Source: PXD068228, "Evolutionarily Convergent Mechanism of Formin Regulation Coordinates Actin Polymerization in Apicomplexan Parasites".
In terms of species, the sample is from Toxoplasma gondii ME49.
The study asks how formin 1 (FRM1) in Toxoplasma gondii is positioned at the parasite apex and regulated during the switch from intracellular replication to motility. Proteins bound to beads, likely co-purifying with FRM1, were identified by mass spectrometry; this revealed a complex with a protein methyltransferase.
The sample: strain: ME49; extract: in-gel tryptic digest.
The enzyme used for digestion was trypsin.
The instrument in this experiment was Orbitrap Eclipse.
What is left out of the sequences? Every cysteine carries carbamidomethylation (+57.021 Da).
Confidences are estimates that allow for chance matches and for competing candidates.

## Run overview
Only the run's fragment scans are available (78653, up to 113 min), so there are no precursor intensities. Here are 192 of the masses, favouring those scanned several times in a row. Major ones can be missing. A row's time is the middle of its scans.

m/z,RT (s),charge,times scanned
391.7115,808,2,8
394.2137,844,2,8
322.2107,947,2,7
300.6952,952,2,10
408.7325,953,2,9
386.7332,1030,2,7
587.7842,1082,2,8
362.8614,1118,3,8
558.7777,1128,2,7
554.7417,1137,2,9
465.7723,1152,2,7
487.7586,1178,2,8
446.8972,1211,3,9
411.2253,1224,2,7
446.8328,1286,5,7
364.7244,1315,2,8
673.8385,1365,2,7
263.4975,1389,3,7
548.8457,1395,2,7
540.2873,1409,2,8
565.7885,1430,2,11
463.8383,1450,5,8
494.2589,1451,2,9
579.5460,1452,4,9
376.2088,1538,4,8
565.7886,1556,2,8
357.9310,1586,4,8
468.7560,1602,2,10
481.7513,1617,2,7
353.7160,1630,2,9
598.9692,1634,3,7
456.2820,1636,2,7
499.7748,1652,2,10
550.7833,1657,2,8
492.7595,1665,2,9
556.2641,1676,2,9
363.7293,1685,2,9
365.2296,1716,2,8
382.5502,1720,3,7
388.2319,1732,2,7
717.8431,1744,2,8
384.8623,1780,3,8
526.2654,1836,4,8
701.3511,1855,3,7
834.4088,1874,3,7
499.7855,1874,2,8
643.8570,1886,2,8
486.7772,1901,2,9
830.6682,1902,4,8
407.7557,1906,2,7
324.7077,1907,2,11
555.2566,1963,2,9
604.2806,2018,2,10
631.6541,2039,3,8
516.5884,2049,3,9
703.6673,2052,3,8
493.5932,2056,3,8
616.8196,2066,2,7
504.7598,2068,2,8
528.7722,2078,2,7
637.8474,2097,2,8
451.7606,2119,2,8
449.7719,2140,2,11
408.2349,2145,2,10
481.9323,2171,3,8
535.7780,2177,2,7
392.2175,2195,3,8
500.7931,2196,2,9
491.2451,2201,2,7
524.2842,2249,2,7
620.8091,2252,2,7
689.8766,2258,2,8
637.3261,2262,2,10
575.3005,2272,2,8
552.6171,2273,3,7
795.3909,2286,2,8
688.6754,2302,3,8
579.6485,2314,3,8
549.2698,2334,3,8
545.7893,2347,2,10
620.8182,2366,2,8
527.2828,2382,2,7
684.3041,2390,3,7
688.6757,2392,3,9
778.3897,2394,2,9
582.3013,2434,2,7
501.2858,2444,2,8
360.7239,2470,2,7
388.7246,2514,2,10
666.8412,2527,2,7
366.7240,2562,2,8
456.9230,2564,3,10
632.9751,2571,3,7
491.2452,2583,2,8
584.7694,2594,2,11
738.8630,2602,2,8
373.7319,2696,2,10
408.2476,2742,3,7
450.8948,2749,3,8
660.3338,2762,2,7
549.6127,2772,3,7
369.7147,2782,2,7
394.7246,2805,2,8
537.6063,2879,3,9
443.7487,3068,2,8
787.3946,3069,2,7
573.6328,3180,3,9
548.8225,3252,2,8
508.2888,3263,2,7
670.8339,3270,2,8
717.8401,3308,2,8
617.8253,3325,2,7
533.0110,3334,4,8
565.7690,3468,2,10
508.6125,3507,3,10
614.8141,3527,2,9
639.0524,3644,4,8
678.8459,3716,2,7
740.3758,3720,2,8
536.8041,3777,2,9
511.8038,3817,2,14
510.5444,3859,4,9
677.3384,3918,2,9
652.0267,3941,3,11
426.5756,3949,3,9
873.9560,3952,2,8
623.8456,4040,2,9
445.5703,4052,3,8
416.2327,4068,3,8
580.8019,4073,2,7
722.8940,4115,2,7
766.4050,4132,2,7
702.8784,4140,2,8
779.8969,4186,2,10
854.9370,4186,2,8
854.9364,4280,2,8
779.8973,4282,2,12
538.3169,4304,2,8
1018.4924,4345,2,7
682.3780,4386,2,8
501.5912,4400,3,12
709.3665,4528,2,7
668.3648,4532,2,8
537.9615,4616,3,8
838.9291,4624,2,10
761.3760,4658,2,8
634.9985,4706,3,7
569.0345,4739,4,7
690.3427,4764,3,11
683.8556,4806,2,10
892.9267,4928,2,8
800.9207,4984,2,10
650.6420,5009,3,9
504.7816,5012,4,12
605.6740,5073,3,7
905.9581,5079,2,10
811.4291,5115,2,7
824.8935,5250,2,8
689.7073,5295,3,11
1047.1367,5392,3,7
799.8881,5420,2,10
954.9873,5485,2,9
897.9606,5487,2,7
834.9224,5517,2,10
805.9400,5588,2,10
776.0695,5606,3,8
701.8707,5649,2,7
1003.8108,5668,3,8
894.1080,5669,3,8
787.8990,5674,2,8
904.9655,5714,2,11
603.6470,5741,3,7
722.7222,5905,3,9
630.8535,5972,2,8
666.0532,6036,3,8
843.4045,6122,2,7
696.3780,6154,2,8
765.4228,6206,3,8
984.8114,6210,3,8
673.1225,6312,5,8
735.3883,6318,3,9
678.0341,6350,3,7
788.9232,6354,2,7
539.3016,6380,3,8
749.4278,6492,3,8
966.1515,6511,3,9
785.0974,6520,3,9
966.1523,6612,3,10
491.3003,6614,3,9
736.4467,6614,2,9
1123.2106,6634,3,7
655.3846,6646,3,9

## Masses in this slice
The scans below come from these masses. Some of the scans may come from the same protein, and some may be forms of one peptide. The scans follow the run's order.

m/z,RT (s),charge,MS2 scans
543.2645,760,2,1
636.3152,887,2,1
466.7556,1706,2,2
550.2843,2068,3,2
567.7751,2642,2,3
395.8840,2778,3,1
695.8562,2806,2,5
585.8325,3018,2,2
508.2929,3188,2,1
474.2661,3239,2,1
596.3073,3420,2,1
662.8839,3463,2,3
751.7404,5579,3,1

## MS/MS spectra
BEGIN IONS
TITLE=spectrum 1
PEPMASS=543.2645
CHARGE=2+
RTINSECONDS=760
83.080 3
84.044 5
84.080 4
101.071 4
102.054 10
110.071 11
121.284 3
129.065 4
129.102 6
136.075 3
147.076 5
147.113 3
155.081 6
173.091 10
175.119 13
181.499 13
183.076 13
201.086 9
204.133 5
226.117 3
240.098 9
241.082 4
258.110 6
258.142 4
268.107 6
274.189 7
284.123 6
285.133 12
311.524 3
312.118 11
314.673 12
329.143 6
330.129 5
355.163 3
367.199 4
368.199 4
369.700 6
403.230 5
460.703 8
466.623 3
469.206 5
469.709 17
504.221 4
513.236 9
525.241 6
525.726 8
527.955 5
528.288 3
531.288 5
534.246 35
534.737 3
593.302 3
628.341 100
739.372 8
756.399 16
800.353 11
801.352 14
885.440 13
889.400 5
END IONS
Identified fragments: 175.119 y1 +R, 274.189 y2 +V, 403.230 y3 +E, 531.288 y4 +Q, 628.341 y5 +P, 314.673 y5++, 756.399 y6 +Q, 885.440 y7 +E, 201.086 b2 +EA, 330.129 b3 +E, 739.372 y6-NH3, 369.700 y6-H2O++, 183.076 b2-H2O, 312.118 b3-H2O, 102.054 a1, 173.091 a2, 226.117 int QP, 240.098 int EQ-H2O, 258.110 int EQ, 329.143 int AEQ, 355.163 int EQP, 84.044 immonium E-H2O, 101.071 immonium Q
Top candidate: EAEQPQEVR
Estimated confidence: 99%
Not ruled out: n/a
Protein: Uncharacterized protein (TGME49_294340, S8FFI1)

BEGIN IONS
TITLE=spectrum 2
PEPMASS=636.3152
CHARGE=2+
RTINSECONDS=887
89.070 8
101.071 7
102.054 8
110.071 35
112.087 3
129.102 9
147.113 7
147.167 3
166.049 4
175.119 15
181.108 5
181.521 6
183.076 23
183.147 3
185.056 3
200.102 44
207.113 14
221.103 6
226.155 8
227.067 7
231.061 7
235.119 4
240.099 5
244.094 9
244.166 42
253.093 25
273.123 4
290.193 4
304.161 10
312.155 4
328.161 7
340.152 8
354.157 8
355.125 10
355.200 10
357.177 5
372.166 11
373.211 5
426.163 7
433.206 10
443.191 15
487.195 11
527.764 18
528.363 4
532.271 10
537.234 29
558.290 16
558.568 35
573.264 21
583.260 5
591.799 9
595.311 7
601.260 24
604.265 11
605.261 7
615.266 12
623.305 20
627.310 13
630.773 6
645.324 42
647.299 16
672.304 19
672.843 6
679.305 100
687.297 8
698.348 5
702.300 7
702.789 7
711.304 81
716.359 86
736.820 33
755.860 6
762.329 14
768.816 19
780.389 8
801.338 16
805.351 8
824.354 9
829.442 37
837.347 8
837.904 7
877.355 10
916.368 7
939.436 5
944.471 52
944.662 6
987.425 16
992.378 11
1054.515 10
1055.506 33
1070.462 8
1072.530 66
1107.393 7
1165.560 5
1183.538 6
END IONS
Identified fragments: 147.113 y1 +K, 244.166 y2 +P, 373.211 y3 +E, 558.290 y5 +GQ, 645.324 y6 +S, 716.359 y7 +A, 829.442 y8 +I, 944.471 y9 +D, 1072.530 y10 +Q, 200.102 b2 +AQ, 328.161 b3 +Q, 443.191 b4 +D, 627.310 b6 +IA, 129.102 y1-H2O, 226.155 y2-H2O, 355.200 y3-H2O, 698.348 y7-H2O, 1054.515 y10-H2O, 1055.506 y10-NH3, 527.764 y10-H2O++, 591.799 y11-H2O++, 183.076 b2-NH3, 426.163 b4-NH3, 357.177 int QDI, 101.071 immonium Q, 102.054 immonium E
Top candidate: AQQDIASGQEPK
Estimated confidence: 99%
Not ruled out: n/a
Protein: Uncharacterized protein (TGME49_294340, S8FFI1)

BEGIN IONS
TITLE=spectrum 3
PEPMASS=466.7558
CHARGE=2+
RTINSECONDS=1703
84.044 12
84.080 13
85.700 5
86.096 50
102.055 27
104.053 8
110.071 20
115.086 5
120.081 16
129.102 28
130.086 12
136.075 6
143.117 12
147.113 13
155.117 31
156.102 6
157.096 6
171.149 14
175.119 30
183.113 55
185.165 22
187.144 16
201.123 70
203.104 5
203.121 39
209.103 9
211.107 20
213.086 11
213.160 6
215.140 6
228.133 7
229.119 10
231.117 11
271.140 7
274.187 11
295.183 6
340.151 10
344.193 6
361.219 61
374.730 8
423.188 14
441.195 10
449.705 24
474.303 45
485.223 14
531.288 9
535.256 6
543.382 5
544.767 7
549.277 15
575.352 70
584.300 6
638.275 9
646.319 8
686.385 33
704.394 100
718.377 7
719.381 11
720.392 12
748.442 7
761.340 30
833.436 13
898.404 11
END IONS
Identified fragments: 175.119 y1 +R, 274.187 y2 +V, 361.219 y3 +S, 474.303 y4 +L, 575.352 y5 +T, 704.394 y6 +E, 229.119 b2 +EV, 344.193 y3-NH3, 686.385 y6-H2O, 211.107 b2-H2O, 340.151 b3-H2O, 441.195 b4-H2O, 102.055 a1, 201.123 a2, 187.144 int TL-CO, 215.140 int TL, 84.044 immonium E-H2O, 86.096 immonium L/I
Top candidate: EVETLSVR
Estimated confidence: 99%
Not ruled out: n/a
Protein: Transmembrane protein (TGME49_213067, S8F5T5)
Likely also present: VMVVAHDDNIER, charge 3, m/z 466.57; its peaks: 231.117 b2, 531.288 y4, 646.319 y5, 761.340 y6, 898.404 y7

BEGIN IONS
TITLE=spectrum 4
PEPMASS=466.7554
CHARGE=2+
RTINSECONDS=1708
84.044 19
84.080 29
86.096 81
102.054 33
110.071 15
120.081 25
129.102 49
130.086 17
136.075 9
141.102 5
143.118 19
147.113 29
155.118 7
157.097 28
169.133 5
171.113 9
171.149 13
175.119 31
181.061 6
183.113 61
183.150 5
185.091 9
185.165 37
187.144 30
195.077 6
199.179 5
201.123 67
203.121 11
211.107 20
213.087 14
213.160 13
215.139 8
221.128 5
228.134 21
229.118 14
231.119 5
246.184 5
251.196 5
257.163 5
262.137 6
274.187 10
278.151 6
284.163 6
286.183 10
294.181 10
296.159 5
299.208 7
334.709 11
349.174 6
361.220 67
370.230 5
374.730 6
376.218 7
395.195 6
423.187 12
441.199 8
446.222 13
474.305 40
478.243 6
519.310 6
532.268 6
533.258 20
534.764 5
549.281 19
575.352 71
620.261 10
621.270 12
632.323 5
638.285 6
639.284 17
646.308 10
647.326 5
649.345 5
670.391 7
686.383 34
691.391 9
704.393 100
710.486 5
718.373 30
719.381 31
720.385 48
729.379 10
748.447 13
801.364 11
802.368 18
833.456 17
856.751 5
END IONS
Same precursor as scan 3 and at about the same time. The peaks in common include scan 3's b2, y1, y2, y3, y4, y5 and y6.
Identified fragments: 175.119 y1 +R, 274.187 y2 +V, 361.220 y3 +S, 474.305 y4 +L, 575.352 y5 +T, 704.393 y6 +E, 229.118 b2 +EV, 257.163 y2-NH3, 686.383 y6-H2O, 211.107 b2-H2O, 441.199 b4-H2O, 102.054 a1, 201.123 a2, 84.044 immonium E-H2O, 86.096 immonium L/I
Top candidate: EVETLSVR
Estimated confidence: 99%
Not ruled out: n/a
Protein: Transmembrane protein (TGME49_213067, S8F5T5)

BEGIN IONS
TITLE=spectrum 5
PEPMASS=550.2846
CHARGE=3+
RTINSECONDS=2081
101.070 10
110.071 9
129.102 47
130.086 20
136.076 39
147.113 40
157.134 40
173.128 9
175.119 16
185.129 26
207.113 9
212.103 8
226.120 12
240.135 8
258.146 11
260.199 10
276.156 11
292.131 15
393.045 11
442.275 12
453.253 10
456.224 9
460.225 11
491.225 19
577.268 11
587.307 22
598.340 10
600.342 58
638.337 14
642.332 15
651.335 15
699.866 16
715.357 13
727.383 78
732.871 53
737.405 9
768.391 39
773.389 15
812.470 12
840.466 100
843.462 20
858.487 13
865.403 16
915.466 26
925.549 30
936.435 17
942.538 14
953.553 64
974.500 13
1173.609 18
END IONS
Identified fragments: 147.113 y1 +K, 276.156 y2 +E, 600.342 y5 +PQV, 715.357 y6 +D, 843.462 y7 +K, 942.538 y8 +V, 1173.609 y10 +CA, 587.307 y10++, 651.335 y11++ +Q, 732.871 y12++ +Y, 768.391 y13++ +A, 185.129 b2 +LA, 129.102 y1-H2O, 130.086 y1-NH3, 258.146 y2-H2O, 642.332 y11-H2O++, 157.134 a2, 226.120 int PQ, 292.131 int YQ, 101.070 immonium Q, 136.076 immonium Y
Top candidate: LAYQCAVKDPQVEK
Estimated confidence: 99%
Not ruled out: n/a
Protein: PCI domain-containing protein (TGME49_227960, S8EXX5)

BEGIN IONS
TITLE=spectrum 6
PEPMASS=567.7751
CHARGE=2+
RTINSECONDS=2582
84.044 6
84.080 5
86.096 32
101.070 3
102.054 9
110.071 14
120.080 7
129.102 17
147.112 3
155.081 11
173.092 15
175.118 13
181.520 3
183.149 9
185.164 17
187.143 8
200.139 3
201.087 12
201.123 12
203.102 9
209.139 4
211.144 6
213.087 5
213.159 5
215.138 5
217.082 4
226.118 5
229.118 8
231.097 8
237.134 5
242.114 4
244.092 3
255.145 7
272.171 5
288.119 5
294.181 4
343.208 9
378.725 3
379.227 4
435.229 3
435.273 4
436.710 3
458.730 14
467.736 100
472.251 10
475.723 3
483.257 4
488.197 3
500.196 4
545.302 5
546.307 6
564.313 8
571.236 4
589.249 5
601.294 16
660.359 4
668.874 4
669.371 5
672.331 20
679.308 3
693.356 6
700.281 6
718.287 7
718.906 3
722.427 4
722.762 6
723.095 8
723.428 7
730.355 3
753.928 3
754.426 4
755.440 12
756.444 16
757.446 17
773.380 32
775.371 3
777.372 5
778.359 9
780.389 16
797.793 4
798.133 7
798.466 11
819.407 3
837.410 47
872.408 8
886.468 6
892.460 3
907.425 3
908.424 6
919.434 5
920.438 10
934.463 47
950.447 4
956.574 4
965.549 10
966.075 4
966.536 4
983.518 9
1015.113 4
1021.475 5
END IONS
Identified fragments: 175.118 y1 +R, 435.273 y3 +LF, 564.313 y4 +E, 693.356 y5 +E, 780.389 y6 +S, 837.410 y7 +G, 934.463 y8 +P, 467.736 y8++, 201.087 b2 +AE, 571.236 b6, 700.281 b7 +E, 546.307 y4-H2O, 819.407 y7-H2O, 458.730 y8-H2O++, 173.092 a2, 242.114 int PGS, 500.196 int PGSEE, 84.044 immonium E-H2O, 86.096 immonium L/I, 102.054 immonium E, 120.080 immonium F
Top candidate: AEPGSEELFR
Estimated confidence: 99%
Not ruled out: n/a
Protein: Transmembrane protein (TGME49_213067, S8F5T5)

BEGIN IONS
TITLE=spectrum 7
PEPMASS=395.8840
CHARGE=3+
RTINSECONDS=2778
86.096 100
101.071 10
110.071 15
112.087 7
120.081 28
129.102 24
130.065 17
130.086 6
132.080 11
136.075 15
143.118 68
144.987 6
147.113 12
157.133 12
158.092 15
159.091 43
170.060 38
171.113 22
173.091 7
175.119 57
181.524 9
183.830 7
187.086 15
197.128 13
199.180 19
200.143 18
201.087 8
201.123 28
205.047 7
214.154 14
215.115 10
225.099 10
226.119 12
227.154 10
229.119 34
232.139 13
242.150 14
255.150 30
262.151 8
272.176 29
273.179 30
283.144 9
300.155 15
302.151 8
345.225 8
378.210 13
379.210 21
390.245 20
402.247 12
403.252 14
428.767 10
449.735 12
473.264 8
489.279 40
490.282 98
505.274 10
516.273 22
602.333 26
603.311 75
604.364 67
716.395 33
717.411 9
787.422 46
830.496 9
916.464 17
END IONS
Identified fragments: 175.119 y1 +R, 232.139 y2 +G, 379.210 y3 +F, 516.273 y4 +H, 603.311 y5 +S, 302.151 y5++, 716.395 y6 +I, 787.422 y7 +A, 916.464 y8 +E, 171.113 b2 +AV, 158.092 y1-NH3, 215.115 y2-NH3, 449.735 y8-H2O++, 143.118 a2, 300.155 int VEA, 86.096 immonium L/I, 110.071 immonium H, 112.087 immonium R-NH3, 120.081 immonium F
Top candidate: AVVEAISHFGR
Estimated confidence: 99%
Not ruled out: n/a
Protein: NAD(P) transhydrogenase, mitochondrial (TGME49_301210, A0A125YHU1)

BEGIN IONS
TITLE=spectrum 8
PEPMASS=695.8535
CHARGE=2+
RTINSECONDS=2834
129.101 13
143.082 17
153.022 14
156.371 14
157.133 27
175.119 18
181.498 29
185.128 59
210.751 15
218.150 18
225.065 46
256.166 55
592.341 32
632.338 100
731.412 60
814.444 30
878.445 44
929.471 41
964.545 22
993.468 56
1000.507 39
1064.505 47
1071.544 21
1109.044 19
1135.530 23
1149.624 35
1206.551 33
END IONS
Identified fragments: 175.119 y1 +R, 632.338 y6, 731.412 y7 +V, 878.445 y8 +M(ox), 993.468 y9 +D, 1064.505 y10 +A, 185.128 b2 +LA, 256.166 b3 +A, 814.444 y8-CH4SO, 929.471 y9-CH4SO, 1000.507 y10-CH4SO, 1071.544 y11-CH4SO, 157.133 a2, 143.082 int AA
Top candidate: LAAAADM(ox)VGADITR
Estimated confidence: 99%
Not ruled out: n/a
Protein: Transmembrane protein (TGME49_213067, S8F5T5)

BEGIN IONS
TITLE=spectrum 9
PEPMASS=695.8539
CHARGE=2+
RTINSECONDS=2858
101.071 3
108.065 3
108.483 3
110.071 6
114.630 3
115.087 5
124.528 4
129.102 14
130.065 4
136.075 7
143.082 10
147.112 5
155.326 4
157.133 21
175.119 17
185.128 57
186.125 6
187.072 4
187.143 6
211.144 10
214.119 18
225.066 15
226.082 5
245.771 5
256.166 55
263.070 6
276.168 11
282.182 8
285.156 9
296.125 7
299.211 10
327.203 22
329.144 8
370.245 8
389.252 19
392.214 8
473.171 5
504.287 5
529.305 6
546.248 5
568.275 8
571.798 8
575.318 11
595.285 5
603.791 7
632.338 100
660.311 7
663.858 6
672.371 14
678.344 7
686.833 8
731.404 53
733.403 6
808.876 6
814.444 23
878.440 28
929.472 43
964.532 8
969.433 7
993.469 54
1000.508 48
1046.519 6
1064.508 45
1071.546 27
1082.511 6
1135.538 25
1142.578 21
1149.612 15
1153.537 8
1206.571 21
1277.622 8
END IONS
Same precursor as scan 8 and at about the same time. Recurring here: scan 8's b2, b3, y1, y6, y7, y8, y9 and y10.
Identified fragments: 175.119 y1 +R, 276.168 y2 +T, 389.252 y3 +I, 575.318 y5 +AD, 632.338 y6 +G, 731.404 y7 +V, 878.440 y8 +M(ox), 993.469 y9 +D, 1064.508 y10 +A, 1135.538 y11 +A, 568.275 y11++, 1206.571 y12 +A, 603.791 y12++, 1277.622 y13 +A, 185.128 b2 +LA, 256.166 b3 +A, 327.203 b4 +A, 660.311 b7 +ADM(ox), 814.444 y8-CH4SO, 929.472 y9-CH4SO, 1000.508 y10-CH4SO, 1071.546 y11-CH4SO, 1142.578 y12-CH4SO, 571.798 y12-CH4SO++, 595.285 y12-NH3++, 157.133 a2, 299.211 a4, 663.858 precursor-CH4SO++, 115.087 int AA-CO, 143.082 int AA, 187.072 int AD, 214.119 int AAA, 263.070 int DM(ox), 285.156 int AAAA, 329.144 int AAAD
Top candidate: LAAAADM(ox)VGADITR
Estimated confidence: 99%
Not ruled out: n/a
Protein: Transmembrane protein (TGME49_213067, S8F5T5)

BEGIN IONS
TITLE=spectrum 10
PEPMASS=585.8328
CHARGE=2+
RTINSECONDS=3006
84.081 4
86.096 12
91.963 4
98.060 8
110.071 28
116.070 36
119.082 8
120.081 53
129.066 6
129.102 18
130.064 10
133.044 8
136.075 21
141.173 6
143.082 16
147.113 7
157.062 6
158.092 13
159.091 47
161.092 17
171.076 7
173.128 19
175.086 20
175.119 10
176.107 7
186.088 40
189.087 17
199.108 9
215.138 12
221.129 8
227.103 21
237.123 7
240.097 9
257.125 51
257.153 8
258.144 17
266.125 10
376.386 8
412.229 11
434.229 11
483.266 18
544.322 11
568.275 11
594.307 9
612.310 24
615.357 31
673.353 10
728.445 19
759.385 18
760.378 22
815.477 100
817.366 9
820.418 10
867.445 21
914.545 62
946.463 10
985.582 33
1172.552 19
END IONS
Identified fragments: 175.119 y1 +R, 544.322 y4 +QQL, 615.357 y5 +A, 728.445 y6 +L, 815.477 y7 +S, 914.545 y8 +V, 985.582 y9 +A, 186.088 b2 +NA, 257.125 b3 +A, 240.097 b3-NH3, 158.092 a2, 258.144 int AVS, 86.096 immonium L/I
Top candidate: NAAVSLAQQLR
Estimated confidence: 99%
Not ruled out: n/a
Protein: Transmembrane protein (TGME49_213067, S8F5T5)
Likely also present: STVTTHEM(ox)YTPEWFEAHQK, charge 4, m/z 585.27; its peaks: 147.113 y1, 189.087 b2, 412.229 y3, 483.266 y4, 612.310 y5, 759.385 y6

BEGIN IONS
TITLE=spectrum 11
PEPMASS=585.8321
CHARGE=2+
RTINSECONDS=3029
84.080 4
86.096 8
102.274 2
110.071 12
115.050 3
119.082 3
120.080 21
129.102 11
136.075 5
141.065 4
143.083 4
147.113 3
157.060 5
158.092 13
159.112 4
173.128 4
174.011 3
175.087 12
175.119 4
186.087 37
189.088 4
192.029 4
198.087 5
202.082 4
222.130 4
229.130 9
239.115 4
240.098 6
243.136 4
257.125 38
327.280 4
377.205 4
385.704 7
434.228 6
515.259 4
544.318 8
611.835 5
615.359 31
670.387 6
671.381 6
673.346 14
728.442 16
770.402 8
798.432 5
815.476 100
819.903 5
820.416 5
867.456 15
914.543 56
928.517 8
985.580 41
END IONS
The same precursor as scan 10 and at about the same time. The peaks in common include scan 10's b3, y1, y4, y5, y6, y7, y8 and y9.
Identified fragments: 175.119 y1 +R, 544.318 y4 +QQL, 615.359 y5 +A, 728.442 y6 +L, 815.476 y7 +S, 914.543 y8 +V, 985.580 y9 +A, 186.087 b2 +NA, 257.125 b3 +A, 239.115 b3-H2O, 240.098 b3-NH3, 158.092 a2, 229.130 a3, 143.083 int AA, 86.096 immonium L/I
Top candidate: NAAVSLAQQLR
Estimated confidence: 99%
Not ruled out: n/a
Protein: Transmembrane protein (TGME49_213067, S8F5T5)

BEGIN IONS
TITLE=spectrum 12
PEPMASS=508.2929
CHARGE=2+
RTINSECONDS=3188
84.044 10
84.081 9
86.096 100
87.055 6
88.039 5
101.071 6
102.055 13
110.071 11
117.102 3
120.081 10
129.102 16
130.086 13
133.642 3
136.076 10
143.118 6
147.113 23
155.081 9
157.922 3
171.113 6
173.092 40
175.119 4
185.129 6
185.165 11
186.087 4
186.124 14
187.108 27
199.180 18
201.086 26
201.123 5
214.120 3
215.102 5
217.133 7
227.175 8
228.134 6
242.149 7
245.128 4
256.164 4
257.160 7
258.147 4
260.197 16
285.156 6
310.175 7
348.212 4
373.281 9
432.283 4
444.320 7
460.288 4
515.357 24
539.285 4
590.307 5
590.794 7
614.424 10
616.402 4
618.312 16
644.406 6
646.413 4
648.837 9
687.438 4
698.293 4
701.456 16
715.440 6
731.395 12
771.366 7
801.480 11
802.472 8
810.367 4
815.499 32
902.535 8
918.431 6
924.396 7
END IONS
Identified fragments: 147.113 y1 +K, 260.197 y2 +L, 373.281 y3 +L, 444.320 y4 +A, 515.357 y5 +A, 614.424 y6 +V, 701.456 y7 +S, 815.499 y8 +N, 201.086 b2 +AE, 129.102 y1-H2O, 130.086 y1-NH3, 173.092 a2, 143.118 int VA-CO, 171.113 int VA, 185.129 int AL, 187.108 int SV, 199.180 int LL-CO, 227.175 int LL, 242.149 int VAA, 256.164 int AAL, 258.147 int SVA, 84.044 immonium E-H2O, 84.081 immonium K-NH3, 86.096 immonium L/I, 87.055 immonium N, 102.055 immonium E
Top candidate: AENSVAALLK
Estimated confidence: 99%
Not ruled out: n/a
Protein: PCI domain-containing protein (TGME49_227960, S8EXX5)

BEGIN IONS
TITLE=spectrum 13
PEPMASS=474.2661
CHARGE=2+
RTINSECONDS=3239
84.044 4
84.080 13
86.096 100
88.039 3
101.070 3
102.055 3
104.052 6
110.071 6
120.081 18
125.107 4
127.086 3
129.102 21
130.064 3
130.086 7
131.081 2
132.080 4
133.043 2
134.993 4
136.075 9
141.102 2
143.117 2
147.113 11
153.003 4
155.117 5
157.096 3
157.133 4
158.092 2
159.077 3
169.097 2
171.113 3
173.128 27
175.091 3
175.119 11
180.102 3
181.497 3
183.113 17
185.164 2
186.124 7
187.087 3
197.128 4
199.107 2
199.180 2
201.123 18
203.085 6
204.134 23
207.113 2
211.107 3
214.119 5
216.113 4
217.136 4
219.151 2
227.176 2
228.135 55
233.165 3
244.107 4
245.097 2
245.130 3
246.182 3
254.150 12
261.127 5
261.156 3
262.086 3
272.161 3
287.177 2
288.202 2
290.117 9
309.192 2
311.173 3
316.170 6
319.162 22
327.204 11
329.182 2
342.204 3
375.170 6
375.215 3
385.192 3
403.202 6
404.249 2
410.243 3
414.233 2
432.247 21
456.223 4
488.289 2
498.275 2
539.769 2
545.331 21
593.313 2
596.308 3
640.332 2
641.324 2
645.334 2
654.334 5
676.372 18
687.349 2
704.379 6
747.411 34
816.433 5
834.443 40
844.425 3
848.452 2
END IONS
Identified fragments: 147.113 y1 +K, 204.134 y2 +G, 319.162 y3 +D, 432.247 y4 +L, 545.331 y5 +I, 676.372 y6 +M, 747.411 y7 +A, 834.443 y8 +S, 201.123 b2 +LS, 272.161 b3 +A, 403.202 b4 +M, 129.102 y1-H2O, 130.086 y1-NH3, 186.124 y2-H2O, 414.233 y4-H2O, 816.433 y8-H2O, 183.113 b2-H2O, 254.150 b3-H2O, 385.192 b4-H2O, 498.275 b5-H2O, 173.128 a2, 131.081 int SA-CO, 159.077 int SA, 175.091 int AM-CO, 199.180 int IL-CO, 203.085 int AM, 217.136 int MI-CO, 227.176 int IL, 245.130 int MI, 290.117 int SAM, 316.170 int AMI, 342.204 int ILD, 84.080 immonium K-NH3, 86.096 immonium L/I, 88.039 immonium D, 104.052 immonium M
Top candidate: LSAMILDGK
Estimated confidence: 99%
Not ruled out: n/a
Protein: PCI domain-containing protein (TGME49_227960, S8EXX5)

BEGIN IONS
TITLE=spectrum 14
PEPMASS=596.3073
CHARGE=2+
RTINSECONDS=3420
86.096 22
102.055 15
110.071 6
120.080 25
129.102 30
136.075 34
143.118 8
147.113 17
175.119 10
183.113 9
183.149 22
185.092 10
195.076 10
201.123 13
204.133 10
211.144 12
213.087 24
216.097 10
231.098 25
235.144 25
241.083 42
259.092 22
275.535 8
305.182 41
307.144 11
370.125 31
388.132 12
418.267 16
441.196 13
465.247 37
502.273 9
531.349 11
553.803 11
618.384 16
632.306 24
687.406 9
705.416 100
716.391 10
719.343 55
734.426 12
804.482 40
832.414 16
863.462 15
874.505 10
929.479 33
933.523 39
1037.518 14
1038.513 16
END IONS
Identified fragments: 147.113 y1 +K, 204.133 y2 +G, 305.182 y3 +T, 418.267 y4 +L, 531.349 y5 +L, 618.384 y6 +S, 705.416 y7 +S, 804.482 y8 +V, 933.523 y9 +E, 259.092 b2 +EE, 388.132 b3 +E, 129.102 y1-H2O, 687.406 y7-H2O, 241.083 b2-H2O, 370.125 b3-H2O, 102.055 a1, 231.098 a2, 183.113 int SL-H2O, 201.123 int SL, 86.096 immonium L/I
Top candidate: EEEVSSLLTGK
Estimated confidence: 99%
Not ruled out: n/a
Protein: PCI domain-containing protein (TGME49_227960, S8EXX5)

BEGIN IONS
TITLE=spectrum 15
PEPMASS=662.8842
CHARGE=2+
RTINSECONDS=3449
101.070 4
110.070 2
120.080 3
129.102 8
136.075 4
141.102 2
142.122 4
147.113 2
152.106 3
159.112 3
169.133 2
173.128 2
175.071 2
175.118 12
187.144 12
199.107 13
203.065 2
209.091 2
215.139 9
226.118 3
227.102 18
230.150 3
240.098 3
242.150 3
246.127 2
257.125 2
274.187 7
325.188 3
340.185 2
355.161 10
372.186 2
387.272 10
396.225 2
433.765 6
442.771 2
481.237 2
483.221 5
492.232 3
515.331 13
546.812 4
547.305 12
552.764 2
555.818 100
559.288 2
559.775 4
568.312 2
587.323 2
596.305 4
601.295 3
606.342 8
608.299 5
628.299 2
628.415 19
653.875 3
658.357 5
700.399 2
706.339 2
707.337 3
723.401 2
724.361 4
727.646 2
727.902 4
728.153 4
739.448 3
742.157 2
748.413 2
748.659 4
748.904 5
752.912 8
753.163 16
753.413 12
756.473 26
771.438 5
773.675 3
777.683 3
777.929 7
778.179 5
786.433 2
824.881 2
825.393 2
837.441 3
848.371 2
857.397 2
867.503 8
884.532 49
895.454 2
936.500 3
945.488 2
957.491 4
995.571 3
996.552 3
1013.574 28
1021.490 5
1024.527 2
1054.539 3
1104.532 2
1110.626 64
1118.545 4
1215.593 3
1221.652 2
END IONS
Identified fragments: 175.118 y1 +R, 274.187 y2 +V, 387.272 y3 +I, 515.331 y4 +Q, 628.415 y5 +L, 756.473 y6 +Q, 884.532 y7 +Q, 442.771 y7++, 1013.574 y8 +E, 1110.626 y9 +P, 555.818 y9++, 606.342 y10++ +T, 215.139 b2 +LT, 739.448 y6-NH3, 867.503 y7-NH3, 995.571 y8-H2O, 996.552 y8-NH3, 546.812 y9-H2O++, 547.305 y9-NH3++, 187.144 a2, 653.875 precursor-H2O++, 199.107 int TP, 209.091 int PE-H2O, 227.102 int PE, 242.150 int QL, 257.125 int QQ, 355.161 int PEQ, 483.221 int PEQQ, 596.305 int PEQQL, 724.361 int PEQQLQ, 101.070 immonium Q
Top candidate: LTPEQQLQIVR
Estimated confidence: 99%
Not ruled out: n/a
Protein: Transmembrane protein (TGME49_213067, S8F5T5)

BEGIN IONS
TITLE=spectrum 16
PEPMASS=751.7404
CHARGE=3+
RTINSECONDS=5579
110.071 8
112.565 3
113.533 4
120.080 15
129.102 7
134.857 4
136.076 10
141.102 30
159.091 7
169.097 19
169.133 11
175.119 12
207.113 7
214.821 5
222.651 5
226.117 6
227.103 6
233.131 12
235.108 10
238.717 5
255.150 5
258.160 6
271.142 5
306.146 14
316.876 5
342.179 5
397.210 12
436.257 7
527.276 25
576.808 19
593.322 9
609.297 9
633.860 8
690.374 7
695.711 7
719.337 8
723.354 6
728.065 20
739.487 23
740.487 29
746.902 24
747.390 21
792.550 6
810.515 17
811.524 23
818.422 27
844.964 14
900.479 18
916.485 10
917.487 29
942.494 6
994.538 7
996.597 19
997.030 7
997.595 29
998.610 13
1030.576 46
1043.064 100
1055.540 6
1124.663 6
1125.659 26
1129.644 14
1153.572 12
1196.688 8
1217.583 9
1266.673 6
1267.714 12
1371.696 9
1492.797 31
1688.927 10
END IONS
Identified fragments: 175.119 y1 +R, 747.390 y6, 818.422 y7 +A, 917.487 y8 +V, 1030.576 y9 +L, 1129.644 y10 +V, 633.860 y11++ +H, 1492.797 y13 +PE, 746.902 y13++, 1688.927 y15 +PV, 844.964 y15++, 994.538 y18++ +GIE, 1043.064 y19++ +P, 695.711 y19+++, 728.065 y20+++ +P, 169.097 b2 +AP, 436.257 b5 +PGI, 900.479 y16-H2O++, 141.102 a2, 227.103 int EP, 397.210 int PGIE, 110.071 immonium H
Top candidate: APPGIEPVPEHVLVAMQAIER
Estimated confidence: 99%
Not ruled out: n/a
Protein: Transmembrane protein (TGME49_213067, S8F5T5)

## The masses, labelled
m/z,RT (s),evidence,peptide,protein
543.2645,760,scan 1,EAEQPQEVR,Uncharacterized protein (S8FFI1)
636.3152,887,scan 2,AQQDIASGQEPK,Uncharacterized protein (S8FFI1)
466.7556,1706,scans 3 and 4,EVETLSVR,Transmembrane protein (S8F5T5)
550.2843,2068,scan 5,LAYQCAVKDPQVEK,PCI domain-containing protein (S8EXX5)
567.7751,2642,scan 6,AEPGSEELFR,Transmembrane protein (S8F5T5)
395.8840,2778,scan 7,AVVEAISHFGR,"NAD(P) transhydrogenase, mitochondrial (A0A125YHU1)"
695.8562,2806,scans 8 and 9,LAAAADM(ox)VGADITR,Transmembrane protein (S8F5T5)
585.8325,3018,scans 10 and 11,NAAVSLAQQLR,Transmembrane protein (S8F5T5)
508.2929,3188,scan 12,AENSVAALLK,PCI domain-containing protein (S8EXX5)
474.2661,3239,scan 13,LSAMILDGK,PCI domain-containing protein (S8EXX5)
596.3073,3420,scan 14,EEEVSSLLTGK,PCI domain-containing protein (S8EXX5)
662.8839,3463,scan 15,LTPEQQLQIVR,Transmembrane protein (S8F5T5)
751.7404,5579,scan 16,APPGIEPVPEHVLVAMQAIER,Transmembrane protein (S8F5T5)

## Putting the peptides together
- Scans 1 and 2: 2 peptides of Uncharacterized protein (TGME49_294340, S8FFI1). These scans cover residues 185-196 and 205-213 of its 345 residues.
- Scans 3, 4, 6, 8, 9, 10, 11, 15 and 16: 6 peptides of Transmembrane protein (TGME49_213067, S8F5T5). These scans cover residues 237-247, 299-320, 326-336, 375-384 and 428-448 of its 452 residues.
- Scans 5, 12, 13 and 14: 4 peptides of PCI domain-containing protein (TGME49_227960, S8EXX5). These scans cover residues 25-34, 57-70, 329-339 and 449-457 of its 506 residues.